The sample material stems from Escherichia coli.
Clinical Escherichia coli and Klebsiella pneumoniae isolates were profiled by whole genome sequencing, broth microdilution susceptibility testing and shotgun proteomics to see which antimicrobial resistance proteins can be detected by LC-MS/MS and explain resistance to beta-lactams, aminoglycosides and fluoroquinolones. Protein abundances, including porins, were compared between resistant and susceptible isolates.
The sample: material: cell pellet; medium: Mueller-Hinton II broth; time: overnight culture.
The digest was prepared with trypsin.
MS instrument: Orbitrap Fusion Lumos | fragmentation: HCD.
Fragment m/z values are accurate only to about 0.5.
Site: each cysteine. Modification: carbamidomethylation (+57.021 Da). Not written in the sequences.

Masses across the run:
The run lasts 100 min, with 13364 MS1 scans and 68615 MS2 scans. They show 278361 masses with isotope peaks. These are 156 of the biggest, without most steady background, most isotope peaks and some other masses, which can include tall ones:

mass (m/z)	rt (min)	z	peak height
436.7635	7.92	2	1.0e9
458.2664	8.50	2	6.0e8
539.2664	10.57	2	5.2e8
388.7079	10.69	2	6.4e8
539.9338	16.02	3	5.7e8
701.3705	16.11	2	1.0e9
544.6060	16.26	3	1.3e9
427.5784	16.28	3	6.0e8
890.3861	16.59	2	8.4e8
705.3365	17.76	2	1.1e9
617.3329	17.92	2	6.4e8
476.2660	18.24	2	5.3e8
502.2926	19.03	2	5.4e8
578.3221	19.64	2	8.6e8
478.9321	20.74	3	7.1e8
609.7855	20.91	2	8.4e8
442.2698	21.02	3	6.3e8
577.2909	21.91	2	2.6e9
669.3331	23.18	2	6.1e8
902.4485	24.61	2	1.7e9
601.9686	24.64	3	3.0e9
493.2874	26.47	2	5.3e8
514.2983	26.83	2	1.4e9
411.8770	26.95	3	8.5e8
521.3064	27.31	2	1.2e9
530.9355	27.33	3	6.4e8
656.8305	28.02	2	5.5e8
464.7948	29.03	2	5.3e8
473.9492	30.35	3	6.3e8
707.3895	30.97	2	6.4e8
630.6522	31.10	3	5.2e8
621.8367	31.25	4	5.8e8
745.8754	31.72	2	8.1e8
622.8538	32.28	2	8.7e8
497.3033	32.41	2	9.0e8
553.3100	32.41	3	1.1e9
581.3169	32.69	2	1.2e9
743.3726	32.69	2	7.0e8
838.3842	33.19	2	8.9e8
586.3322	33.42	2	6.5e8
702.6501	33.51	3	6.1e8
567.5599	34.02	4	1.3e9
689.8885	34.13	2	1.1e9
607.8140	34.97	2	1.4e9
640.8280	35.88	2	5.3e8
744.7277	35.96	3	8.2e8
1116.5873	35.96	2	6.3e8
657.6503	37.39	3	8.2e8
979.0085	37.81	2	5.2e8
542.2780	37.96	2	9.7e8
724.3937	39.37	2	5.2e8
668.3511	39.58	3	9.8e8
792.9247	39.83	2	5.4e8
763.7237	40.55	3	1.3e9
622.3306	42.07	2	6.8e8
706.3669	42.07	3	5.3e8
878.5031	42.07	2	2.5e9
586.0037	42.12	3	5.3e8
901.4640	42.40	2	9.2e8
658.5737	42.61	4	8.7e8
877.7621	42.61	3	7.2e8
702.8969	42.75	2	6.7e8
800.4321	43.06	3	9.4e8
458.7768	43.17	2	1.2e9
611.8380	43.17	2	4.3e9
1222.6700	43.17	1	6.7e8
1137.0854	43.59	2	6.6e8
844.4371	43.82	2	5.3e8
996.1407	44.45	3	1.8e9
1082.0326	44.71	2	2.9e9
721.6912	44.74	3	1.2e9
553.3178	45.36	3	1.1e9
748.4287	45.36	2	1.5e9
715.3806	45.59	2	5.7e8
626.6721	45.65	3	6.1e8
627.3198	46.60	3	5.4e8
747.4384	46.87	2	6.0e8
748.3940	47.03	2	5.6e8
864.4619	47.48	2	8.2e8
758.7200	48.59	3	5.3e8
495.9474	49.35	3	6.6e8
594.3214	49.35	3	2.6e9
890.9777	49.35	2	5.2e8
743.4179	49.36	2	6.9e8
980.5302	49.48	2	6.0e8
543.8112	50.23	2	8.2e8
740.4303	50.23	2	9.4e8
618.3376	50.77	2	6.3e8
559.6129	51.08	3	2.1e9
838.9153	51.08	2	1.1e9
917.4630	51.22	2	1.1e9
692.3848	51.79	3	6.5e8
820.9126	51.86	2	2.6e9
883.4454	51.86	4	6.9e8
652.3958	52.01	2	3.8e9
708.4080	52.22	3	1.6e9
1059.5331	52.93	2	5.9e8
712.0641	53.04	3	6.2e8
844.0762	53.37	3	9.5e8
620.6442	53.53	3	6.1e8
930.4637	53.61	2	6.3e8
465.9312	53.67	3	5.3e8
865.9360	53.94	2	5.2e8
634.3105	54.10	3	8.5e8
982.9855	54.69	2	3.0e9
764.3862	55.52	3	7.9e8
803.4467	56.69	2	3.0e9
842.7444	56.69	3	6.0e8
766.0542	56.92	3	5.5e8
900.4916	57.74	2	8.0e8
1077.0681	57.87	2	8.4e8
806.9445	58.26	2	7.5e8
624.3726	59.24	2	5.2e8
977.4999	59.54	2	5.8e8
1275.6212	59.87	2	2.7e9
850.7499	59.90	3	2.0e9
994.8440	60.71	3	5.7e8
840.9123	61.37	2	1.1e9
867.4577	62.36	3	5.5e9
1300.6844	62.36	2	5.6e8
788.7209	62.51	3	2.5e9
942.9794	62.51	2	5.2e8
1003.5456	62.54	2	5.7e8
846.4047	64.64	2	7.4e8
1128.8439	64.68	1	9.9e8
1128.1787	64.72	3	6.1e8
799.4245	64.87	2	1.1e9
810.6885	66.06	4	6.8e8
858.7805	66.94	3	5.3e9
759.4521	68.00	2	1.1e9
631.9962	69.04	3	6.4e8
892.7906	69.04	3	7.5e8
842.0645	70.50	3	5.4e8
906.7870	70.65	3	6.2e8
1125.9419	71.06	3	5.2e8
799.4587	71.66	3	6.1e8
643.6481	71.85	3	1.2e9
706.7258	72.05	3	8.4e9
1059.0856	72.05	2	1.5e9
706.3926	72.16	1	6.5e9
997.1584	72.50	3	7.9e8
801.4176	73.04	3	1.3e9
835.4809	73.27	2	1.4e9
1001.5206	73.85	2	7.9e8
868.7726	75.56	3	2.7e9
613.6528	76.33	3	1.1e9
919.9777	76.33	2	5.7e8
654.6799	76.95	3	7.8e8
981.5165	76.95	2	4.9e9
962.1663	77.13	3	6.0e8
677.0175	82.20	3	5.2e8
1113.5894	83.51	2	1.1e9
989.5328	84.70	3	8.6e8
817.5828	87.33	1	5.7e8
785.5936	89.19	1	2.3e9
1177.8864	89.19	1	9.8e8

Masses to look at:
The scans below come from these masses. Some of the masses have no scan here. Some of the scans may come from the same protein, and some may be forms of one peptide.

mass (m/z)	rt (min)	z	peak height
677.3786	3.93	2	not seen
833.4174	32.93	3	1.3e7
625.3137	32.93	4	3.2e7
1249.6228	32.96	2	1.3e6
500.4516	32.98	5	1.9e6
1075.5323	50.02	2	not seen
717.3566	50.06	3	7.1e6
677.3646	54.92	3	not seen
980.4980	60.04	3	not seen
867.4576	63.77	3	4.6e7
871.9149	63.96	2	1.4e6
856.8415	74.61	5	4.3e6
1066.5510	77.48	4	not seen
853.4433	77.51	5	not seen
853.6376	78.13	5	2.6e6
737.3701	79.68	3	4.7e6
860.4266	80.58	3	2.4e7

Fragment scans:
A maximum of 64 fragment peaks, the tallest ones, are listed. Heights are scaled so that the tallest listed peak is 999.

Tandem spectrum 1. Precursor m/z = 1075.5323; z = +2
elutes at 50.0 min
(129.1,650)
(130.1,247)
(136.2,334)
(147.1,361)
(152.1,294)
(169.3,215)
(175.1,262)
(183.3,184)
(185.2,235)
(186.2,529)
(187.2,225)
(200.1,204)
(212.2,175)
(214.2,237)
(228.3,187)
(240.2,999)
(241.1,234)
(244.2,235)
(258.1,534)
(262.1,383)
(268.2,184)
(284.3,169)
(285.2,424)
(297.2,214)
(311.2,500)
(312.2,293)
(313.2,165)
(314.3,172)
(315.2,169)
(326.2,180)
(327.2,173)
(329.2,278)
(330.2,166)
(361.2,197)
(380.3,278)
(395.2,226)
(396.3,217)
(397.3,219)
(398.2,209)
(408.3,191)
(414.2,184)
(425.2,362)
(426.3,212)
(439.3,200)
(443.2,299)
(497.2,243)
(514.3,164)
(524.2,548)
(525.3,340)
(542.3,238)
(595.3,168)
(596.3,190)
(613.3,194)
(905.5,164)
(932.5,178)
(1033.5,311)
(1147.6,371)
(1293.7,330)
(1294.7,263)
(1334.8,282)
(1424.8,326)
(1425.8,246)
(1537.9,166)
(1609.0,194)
Assignments: y1-H2O at 129.1 | y1 at 147.1 | b2-H2O at 240.2 | y2-H2O at 244.2 | b2 at 258.1 | y2 at 262.1 | b3-H2O at 311.2 | b3 at 329.2 | y3 at 361.2 | b4-H2O at 425.2 | b4 at 443.2 | a5 at 514.3 | b5-H2O at 524.2 | b5 at 542.3 | b6-H2O at 595.3 | b6-NH3 at 596.3 | b6 at 613.3 | y8 at 932.5 | y9 at 1033.5 | y11 at 1293.7 | y11+i at 1294.7 | y12 at 1424.8 | y12+i at 1425.8 | y13 at 1537.9 | y14 at 1609.0
Assignment: EQANVALMFLTGRDNEVDK 0.99

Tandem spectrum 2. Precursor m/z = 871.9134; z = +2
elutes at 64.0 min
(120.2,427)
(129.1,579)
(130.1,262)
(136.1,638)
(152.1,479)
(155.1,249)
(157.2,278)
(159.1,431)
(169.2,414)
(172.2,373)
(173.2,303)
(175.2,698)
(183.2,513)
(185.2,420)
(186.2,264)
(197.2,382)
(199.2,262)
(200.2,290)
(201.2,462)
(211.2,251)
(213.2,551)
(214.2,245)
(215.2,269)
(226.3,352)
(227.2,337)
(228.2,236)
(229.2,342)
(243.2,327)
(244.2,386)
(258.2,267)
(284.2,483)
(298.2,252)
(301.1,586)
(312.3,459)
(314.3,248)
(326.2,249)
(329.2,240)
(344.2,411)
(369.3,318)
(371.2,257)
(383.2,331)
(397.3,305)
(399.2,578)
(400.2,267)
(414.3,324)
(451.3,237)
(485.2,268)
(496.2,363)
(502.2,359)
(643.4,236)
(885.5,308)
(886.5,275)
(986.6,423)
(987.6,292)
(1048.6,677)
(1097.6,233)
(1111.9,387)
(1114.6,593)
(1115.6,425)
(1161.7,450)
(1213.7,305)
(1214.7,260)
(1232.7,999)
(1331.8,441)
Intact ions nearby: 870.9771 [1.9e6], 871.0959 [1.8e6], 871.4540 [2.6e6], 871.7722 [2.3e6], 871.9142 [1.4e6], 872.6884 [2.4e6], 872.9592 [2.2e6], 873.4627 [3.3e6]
Assignments: imm. F at 120.2 | imm. Y at 136.1 | y1-H2O at 157.2 | imm. W at 159.1 | y1 at 175.2 | a2 at 201.2 | b2-H2O at 211.2 | b2 at 229.2 | b3-H2O at 326.2 | b3 at 344.2 | y3 at 451.3 | y7 at 885.5 | y8 at 986.6 | y8+i at 987.6 | y9-NH3 at 1097.6 | y9 at 1114.6 | y9+i at 1115.6 | y10 at 1213.7 | y10+i at 1214.7
Assignment: MPDWVQTGFTEYLR 0.99

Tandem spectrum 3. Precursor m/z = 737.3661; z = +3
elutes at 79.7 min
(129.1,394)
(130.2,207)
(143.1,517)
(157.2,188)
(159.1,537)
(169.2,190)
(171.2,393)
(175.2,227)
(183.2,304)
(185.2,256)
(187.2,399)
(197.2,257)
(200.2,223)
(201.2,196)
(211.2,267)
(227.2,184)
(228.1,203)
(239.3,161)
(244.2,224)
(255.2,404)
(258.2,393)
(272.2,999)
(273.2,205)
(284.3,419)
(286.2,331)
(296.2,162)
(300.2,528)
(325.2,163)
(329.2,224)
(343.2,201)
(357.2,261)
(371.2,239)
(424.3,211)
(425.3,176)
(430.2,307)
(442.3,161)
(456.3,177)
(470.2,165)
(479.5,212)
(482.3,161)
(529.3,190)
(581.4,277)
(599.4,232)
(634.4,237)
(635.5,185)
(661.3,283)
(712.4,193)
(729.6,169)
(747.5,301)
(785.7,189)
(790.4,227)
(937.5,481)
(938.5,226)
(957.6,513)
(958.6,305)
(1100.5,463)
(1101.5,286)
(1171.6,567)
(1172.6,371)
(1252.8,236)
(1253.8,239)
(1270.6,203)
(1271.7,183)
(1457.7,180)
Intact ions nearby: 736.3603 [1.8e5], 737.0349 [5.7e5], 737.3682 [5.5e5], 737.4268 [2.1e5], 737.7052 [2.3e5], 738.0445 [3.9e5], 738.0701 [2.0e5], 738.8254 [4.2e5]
Assignments: no ion series assigned
Assignment: unidentified

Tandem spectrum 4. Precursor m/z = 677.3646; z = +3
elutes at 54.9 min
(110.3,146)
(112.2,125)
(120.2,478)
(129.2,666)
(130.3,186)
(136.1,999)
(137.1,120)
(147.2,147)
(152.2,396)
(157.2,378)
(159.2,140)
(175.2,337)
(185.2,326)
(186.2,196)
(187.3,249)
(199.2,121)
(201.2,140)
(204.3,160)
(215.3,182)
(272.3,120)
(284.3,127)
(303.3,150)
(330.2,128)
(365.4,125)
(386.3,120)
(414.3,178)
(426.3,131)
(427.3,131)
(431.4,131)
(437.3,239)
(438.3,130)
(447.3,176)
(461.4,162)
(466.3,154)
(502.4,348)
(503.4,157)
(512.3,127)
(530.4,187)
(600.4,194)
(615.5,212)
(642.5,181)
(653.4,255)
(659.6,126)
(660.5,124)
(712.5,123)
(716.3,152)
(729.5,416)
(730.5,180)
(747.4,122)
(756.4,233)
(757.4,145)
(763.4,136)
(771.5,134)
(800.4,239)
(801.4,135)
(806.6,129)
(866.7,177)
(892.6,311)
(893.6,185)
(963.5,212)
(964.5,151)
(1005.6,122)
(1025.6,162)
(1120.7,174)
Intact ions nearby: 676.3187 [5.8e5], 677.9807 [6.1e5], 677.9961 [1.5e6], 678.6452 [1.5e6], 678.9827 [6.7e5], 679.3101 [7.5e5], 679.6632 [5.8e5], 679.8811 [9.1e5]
Assignments: imm. F at 120.2 | imm. Y at 136.1 | y2(2+) at 152.2 | y1-H2O at 157.2 | y1 at 175.2 | y2 at 303.3 | y6(2+) or b7-H2O(2+) at 365.4 | b4 at 386.3 | y3-NH3 at 414.3 | y3 at 431.4 | y4 at 502.4 | b6 at 600.4 | y5 at 615.5 | y10(2+) or b11-H2O(2+) at 642.5 | y6-NH3 at 712.5 | y11(2+) at 716.3 | y6 at 729.5 | b7 at 747.4 | b14(2+) at 800.4 | y7 at 892.6 | y7+i at 893.6 | y8 at 1005.6 | b9 at 1025.6 | y9 at 1120.7
Assignment: SGKLDVFYDLYNLAQKR 0.99

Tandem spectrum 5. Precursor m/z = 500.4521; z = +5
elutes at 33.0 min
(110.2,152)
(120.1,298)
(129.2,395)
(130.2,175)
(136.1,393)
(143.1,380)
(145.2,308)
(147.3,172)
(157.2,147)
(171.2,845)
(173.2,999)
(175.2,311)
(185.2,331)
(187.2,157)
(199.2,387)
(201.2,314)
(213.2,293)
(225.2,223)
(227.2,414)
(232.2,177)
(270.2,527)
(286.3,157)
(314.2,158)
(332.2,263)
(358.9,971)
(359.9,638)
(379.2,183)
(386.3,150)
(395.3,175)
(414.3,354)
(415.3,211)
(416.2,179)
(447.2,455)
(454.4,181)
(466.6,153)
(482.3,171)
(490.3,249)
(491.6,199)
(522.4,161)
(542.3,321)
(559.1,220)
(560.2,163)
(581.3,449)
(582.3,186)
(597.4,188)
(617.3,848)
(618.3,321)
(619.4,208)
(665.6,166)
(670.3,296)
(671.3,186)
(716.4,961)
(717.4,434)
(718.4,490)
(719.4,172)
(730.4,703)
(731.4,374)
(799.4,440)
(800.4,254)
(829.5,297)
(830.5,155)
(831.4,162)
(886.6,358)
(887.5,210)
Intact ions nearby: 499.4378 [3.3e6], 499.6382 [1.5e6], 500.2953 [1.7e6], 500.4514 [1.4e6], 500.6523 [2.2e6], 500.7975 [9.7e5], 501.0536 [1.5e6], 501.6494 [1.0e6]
Assignments: imm. H at 110.2 | imm. F at 120.1 | imm. Y at 136.1 | y1-H2O at 157.2 | y1 at 175.2 | y3 at 395.3 | b7(2+) at 414.3 | b9(2+) at 522.4 | b4 at 542.3 | y10(2+) at 559.1 | y5 at 581.3 | y5+i at 582.3 | y6 at 718.4 | y6+i at 719.4 | b6 at 730.4 | b6+i at 731.4 | y7 at 831.4
Assignment: KHFESTPDTPEIIATIHGEGYR 0.99

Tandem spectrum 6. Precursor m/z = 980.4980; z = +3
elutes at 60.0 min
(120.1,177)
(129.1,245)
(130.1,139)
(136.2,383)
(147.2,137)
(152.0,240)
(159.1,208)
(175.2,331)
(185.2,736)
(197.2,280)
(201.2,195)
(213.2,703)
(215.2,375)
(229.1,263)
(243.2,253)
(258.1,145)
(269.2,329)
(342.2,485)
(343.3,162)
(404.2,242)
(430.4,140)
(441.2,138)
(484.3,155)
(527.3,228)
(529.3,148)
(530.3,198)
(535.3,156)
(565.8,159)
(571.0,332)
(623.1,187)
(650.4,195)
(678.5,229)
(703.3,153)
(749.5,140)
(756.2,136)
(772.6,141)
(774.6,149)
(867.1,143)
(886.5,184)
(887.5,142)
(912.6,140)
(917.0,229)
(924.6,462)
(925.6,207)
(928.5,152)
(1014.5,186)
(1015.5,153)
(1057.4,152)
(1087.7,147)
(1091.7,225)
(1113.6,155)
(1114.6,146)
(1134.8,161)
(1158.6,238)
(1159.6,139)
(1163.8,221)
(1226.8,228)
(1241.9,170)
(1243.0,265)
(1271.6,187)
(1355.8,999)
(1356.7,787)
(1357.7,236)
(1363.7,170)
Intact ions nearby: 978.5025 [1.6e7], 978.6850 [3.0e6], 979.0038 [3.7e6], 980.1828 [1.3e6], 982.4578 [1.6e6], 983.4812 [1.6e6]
Assignments: imm. Y at 136.2 | y1 at 175.2 | a2 at 201.2 | b2 at 229.1 | a3 at 258.1 | y4 at 430.4 | b9(2+) at 529.3 | y12(2+) at 678.5 | y8 at 924.6 | y8+i at 925.6 | b8 at 928.5 | b19(2+) at 1057.4 | y9 at 1087.7 | b10 at 1158.6 | b10+i at 1159.6 | b11 at 1271.6 | y12 at 1355.8 | y12+i at 1356.7
Assignment: VEGEERVEETLLTVPGNYPAYYAAIR 0.90

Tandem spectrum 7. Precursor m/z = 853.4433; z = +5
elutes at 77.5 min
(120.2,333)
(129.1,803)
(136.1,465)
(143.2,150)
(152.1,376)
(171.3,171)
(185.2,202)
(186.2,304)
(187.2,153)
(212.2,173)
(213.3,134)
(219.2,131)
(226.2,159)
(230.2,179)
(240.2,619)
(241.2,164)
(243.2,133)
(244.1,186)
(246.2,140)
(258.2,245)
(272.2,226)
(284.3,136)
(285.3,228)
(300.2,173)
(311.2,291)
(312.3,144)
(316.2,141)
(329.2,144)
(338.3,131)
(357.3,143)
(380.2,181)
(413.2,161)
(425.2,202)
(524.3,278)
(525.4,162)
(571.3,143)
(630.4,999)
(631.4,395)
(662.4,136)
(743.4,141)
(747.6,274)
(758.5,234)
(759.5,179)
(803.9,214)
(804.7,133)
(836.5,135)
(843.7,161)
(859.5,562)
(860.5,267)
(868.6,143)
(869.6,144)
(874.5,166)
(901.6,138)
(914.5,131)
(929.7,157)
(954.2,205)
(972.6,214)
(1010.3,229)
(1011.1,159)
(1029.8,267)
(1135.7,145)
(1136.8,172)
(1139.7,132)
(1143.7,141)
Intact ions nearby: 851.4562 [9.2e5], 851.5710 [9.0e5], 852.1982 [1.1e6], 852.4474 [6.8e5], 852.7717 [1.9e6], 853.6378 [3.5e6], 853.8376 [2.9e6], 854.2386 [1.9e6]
Assignments: imm. F at 120.2 | imm. Y at 136.1 | a2 at 230.2 | b2-H2O at 240.2 | b2 at 258.2 | y2 at 272.2 | b3-H2O at 311.2 | b3 at 329.2 | b4-H2O at 425.2 | b5-H2O at 524.3 | y5 at 630.4 | y5+i at 631.4 | y13(2+) at 747.6 | y6 at 758.5 | y7 at 859.5 | y7+i at 860.5 | y15(2+) or y23(3+) at 868.6 | y8 at 972.6 | y9 at 1135.7
Assignment: EQANVALMFLTGRDNEVDKILGLEIGADDYITKPFNPR 0.90

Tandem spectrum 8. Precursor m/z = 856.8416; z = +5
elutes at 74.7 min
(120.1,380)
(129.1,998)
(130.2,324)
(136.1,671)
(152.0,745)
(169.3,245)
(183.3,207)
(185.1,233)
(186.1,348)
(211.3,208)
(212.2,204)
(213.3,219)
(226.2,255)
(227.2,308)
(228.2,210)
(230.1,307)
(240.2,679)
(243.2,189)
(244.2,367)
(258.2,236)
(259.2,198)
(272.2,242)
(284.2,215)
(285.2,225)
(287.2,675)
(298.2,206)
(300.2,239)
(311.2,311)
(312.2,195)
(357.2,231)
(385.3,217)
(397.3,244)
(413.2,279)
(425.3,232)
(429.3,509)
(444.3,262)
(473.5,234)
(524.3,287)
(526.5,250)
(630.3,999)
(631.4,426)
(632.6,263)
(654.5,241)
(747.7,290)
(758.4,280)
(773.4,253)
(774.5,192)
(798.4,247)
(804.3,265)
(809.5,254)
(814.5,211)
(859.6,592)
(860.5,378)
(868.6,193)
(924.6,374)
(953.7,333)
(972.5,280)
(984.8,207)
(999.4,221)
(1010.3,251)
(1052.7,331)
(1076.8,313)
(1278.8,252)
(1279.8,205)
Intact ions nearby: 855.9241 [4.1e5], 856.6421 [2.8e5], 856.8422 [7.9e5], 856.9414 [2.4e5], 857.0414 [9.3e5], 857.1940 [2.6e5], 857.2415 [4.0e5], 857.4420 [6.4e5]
Assignments: imm. F at 120.1 | imm. Y at 136.1 | a2 at 230.1 | b2-H2O at 240.2 | b2 at 258.2 | y2 at 272.2 | b3-H2O at 311.2 | b5-H2O at 524.3 | y5 at 630.3 | y5+i at 631.4 | y13(2+) at 747.7 | y6 at 758.4 | y14(2+) at 804.3 | y7 at 859.6 | y7+i at 860.5 | y15(2+) or y23(3+) at 868.6 | y8 at 972.5
Assignment: EQANVALM[+15.9949]FLTGRDNEVDKILGLEIGADDYITKPFNPR isolated at M+1 0.85 / EQANVALM[+15.9949]FLTGRDN[+0.9840]EVDKILGLEIGADDYITKPFNPR 0.05
Deamidation and a 13C precursor both add about 1 Da.

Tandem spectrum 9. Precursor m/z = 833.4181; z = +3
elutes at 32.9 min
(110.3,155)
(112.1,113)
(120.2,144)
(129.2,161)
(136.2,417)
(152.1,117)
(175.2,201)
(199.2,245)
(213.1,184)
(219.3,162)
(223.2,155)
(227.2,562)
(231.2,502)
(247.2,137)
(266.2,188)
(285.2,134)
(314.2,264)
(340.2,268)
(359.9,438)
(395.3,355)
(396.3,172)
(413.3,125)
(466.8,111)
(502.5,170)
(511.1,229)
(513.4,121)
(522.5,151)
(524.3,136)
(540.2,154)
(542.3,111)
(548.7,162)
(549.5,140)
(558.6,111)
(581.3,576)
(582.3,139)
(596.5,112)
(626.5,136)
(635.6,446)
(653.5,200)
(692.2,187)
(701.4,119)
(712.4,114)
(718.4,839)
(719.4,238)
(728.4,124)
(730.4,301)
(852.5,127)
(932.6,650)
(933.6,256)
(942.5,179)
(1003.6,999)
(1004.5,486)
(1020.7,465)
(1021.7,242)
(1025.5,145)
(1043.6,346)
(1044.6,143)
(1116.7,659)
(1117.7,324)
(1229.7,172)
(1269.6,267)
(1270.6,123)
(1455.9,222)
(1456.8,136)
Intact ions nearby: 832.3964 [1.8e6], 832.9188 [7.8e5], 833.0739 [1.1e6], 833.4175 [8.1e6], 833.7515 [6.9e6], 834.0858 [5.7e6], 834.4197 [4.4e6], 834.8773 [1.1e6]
The same neutral mass as scan 5, in a different charge state and at about the same time. Recurring here: that scan's b4, b6, b9(2+), y1, y3, y5 and y6.
Assignments: imm. F at 120.2 | imm. Y at 136.2 | y1 at 175.2 | b2 at 266.2 | y6(2+) at 359.9 | y3 at 395.3 | b3 at 413.3 | y8(2+) at 466.8 | y9(2+) at 502.5 | b9(2+) at 522.5 | y4 at 524.3 | b4 at 542.3 | y5 at 581.3 | y5+i at 582.3 | b11-H2O(2+) at 626.5 | b11(2+) at 635.6 | b12(2+) at 692.2 | y6-NH3 at 701.4 | b6-H2O at 712.4 | y6 at 718.4 | y6+i at 719.4 | y13(2+) at 728.4 | b6 at 730.4 | y8 at 932.6 | y8+i at 933.6 | b8 at 942.5 | y9 at 1003.6 | y9+i at 1004.5 | b9-H2O at 1025.5 | b9 or y19(2+) at 1043.6 | y10 at 1116.7 | y10+i at 1117.7 | y11 at 1229.7 | b11 at 1269.6 | b11+i at 1270.6 | y13 at 1455.9 | y13+i at 1456.8
Assignment: KHFESTPDTPEIIATIHGEGYR 0.99

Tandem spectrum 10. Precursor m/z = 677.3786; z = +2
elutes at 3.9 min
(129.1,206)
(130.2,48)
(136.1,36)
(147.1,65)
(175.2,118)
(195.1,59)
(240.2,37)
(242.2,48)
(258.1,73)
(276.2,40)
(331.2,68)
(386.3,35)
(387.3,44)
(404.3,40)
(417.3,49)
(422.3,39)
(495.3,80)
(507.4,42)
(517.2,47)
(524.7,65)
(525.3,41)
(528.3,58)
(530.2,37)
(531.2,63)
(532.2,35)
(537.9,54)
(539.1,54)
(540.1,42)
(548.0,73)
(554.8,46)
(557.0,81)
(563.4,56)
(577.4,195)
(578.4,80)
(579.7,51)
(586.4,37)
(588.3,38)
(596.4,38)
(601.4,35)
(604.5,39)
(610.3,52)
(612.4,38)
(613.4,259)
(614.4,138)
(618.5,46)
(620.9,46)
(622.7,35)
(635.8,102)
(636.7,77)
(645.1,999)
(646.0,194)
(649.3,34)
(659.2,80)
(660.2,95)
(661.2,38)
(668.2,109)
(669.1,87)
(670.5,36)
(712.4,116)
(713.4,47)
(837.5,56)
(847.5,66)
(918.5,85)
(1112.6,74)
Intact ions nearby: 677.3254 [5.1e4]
Assignments: y1-H2O at 129.1 | y1 at 147.1 | b2 at 242.2 | y2-H2O at 258.1 | y2 at 276.2 | y3-NH3 at 387.3 | y3 at 404.3 | b5 at 507.4 | y4 at 517.2 | y10(2+) at 557.0 | y5-NH3 at 601.4 | y5 at 618.5 | y11(2+) at 620.9 | p-H2O(2+) at 668.2 | b8 at 837.5 | y7 at 847.5 | y8 at 918.5 | y10 at 1112.6
Assignment: LKGHATQTLQEK 0.99

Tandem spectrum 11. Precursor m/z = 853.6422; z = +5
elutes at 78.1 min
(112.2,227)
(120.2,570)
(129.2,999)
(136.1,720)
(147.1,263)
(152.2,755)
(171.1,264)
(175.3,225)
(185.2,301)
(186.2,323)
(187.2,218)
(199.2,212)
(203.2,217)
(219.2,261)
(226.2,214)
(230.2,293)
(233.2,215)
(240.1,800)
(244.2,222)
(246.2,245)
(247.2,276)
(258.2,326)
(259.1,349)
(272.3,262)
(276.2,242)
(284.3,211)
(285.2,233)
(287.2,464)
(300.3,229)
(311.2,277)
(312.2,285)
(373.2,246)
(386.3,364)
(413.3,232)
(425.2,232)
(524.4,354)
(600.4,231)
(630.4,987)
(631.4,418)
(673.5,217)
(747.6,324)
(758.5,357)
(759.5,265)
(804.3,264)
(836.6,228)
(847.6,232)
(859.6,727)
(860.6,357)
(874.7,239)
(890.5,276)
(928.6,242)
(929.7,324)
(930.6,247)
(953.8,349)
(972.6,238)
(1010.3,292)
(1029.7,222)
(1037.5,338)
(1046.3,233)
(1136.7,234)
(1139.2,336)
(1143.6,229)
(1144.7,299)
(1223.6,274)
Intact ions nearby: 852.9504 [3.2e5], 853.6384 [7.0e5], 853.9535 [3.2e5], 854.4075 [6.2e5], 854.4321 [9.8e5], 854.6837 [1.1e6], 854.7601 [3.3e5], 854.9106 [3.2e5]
Assignments: imm. F at 120.2 | imm. Y at 136.1 | y1 at 175.3 | a2 at 230.2 | b2-H2O at 240.1 | b2 at 258.2 | y2 at 272.3 | b3-H2O at 311.2 | b3-NH3 at 312.2 | y3 at 386.3 | b4-H2O at 425.2 | y5 at 630.4 | y5+i at 631.4 | y13(2+) at 747.6 | y6 at 758.5 | y14(2+) at 804.3 | y7 at 859.6 | y7+i at 860.6 | y17(2+) at 953.8 | y8 at 972.6
Assignment: EQANVALMFLTGRDNEVDKILGLEIGADDYITKPFNPR isolated at M+1 0.75 / EQANVALMFLTGRDN[+0.9840]EVDKILGLEIGADDYITKPFNPR 0.05

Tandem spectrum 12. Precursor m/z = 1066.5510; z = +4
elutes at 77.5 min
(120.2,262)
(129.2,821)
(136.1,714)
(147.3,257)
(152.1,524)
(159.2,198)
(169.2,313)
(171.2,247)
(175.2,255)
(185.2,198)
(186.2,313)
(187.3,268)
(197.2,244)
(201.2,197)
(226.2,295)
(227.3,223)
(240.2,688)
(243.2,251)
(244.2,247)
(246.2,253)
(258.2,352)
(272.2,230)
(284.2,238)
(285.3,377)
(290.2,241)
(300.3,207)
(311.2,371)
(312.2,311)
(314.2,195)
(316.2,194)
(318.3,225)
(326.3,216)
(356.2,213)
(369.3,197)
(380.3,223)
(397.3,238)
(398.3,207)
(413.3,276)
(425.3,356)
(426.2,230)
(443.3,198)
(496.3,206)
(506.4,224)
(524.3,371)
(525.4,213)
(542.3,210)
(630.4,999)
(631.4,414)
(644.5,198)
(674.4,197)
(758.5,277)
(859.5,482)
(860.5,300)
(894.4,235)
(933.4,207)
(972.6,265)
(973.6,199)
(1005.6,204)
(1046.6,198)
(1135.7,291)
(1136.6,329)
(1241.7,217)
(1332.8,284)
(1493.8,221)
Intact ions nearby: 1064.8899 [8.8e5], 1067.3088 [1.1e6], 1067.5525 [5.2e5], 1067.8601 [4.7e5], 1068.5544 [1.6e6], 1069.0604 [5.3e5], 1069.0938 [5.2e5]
The same neutral mass as scan 7, in a different charge state and at about the same time. The peaks in common include that scan's b2, y2, y5, y6, y7, y8 and y9.
Assignments: imm. F at 120.2 | imm. Y at 136.1 | y1 at 175.2 | b2-H2O at 240.2 | b2 at 258.2 | y2 at 272.2 | b3-H2O at 311.2 | y3-NH3 at 369.3 | b4-H2O at 425.3 | b4 at 443.3 | b5-H2O at 524.3 | b5 at 542.3 | y5 at 630.4 | y5+i at 631.4 | y6 at 758.5 | y7 at 859.5 | y7+i at 860.5 | y8 at 972.6 | y8+i at 973.6 | y9 at 1135.7 | y30(3+) at 1136.6 | y33(3+) at 1241.7 | y13 at 1493.8
Assignment: EQANVALMFLTGRDNEVDKILGLEIGADDYITKPFNPR 0.90

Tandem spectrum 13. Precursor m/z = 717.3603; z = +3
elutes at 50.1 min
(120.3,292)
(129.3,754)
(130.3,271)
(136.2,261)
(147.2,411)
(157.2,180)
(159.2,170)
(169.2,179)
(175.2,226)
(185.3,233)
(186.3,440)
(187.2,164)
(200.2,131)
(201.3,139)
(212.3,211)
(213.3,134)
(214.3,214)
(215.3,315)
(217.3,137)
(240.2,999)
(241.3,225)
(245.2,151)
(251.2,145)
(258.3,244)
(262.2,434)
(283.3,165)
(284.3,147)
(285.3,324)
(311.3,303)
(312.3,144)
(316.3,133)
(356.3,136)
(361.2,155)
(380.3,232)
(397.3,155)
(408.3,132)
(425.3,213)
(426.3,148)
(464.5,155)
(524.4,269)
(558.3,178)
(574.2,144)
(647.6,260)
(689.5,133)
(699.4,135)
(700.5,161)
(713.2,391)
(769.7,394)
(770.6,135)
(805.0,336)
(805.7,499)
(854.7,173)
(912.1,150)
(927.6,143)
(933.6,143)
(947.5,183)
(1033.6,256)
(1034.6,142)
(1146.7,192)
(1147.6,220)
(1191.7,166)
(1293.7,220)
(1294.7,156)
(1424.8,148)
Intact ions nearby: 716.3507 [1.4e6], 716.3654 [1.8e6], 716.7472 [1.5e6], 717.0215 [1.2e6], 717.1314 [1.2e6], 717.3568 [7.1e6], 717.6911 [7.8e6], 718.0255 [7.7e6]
The same neutral mass as scan 1, at another charge and at about the same time. The peaks in common include scan 1's b2, y1, y2, y3, y9, y11 and y12.
Assignments: imm. F at 120.3 | y1-H2O at 129.3 | y1 at 147.2 | b2-H2O at 240.2 | b2 at 258.3 | y2 at 262.2 | b3-H2O at 311.3 | y3 at 361.2 | b4-H2O at 425.3 | b5-H2O at 524.4 | y10(2+) at 574.2 | y11(2+) at 647.6 | y12(2+) at 713.2 | y13(2+) at 769.7 | y14(2+) at 805.0 | y15(2+) at 854.7 | y17(2+) at 947.5 | y9 at 1033.6 | y9+i at 1034.6 | y10 at 1146.7 | y11 at 1293.7 | y11+i at 1294.7 | y12 at 1424.8
Assignment: EQANVALMFLTGRDNEVDK 0.99

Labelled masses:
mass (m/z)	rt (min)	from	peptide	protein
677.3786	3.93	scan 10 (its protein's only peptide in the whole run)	LKGHATQTLQEK	puuD (rests on one peptide)
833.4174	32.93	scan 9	KHFESTPDTPEIIATIHGEGYR	arcA
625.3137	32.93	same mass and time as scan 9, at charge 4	KHFESTPDTPEIIATIHGEGYR	arcA
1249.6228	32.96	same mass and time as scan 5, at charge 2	KHFESTPDTPEIIATIHGEGYR	arcA
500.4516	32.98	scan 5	KHFESTPDTPEIIATIHGEGYR	arcA
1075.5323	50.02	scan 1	EQANVALMFLTGRDNEVDK	arcA
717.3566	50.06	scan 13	EQANVALMFLTGRDNEVDK	arcA
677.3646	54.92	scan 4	SGKLDVFYDLYNLAQKR	prc
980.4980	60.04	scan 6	VEGEERVEETLLTVPGNYPAYYAAIR	ydgJ
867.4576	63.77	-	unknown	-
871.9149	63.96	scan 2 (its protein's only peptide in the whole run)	MPDWVQTGFTEYLR	rlmH (rests on one peptide)
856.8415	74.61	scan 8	EQANVALM[+15.9949]FLTGRDNEVDKILGLEIGADDYITKPFNPR isolated at M+1	arcA
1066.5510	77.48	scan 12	EQANVALMFLTGRDNEVDKILGLEIGADDYITKPFNPR	arcA
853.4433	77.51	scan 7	EQANVALMFLTGRDNEVDKILGLEIGADDYITKPFNPR	arcA
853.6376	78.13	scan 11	EQANVALMFLTGRDNEVDKILGLEIGADDYITKPFNPR isolated at M+1 (uncertain)	arcA, if the peptide is right
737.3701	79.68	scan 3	unknown	-
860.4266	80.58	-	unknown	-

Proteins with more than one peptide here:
- Scans 1, 5, 7, 8, 9, 12 and 13: 3 peptides of Aerobic respiration control protein ArcA (arcA, P0A9Q3). These scans cover residues 71-108 and 210-231 of its 238 residues. Scan 11 may belong here too.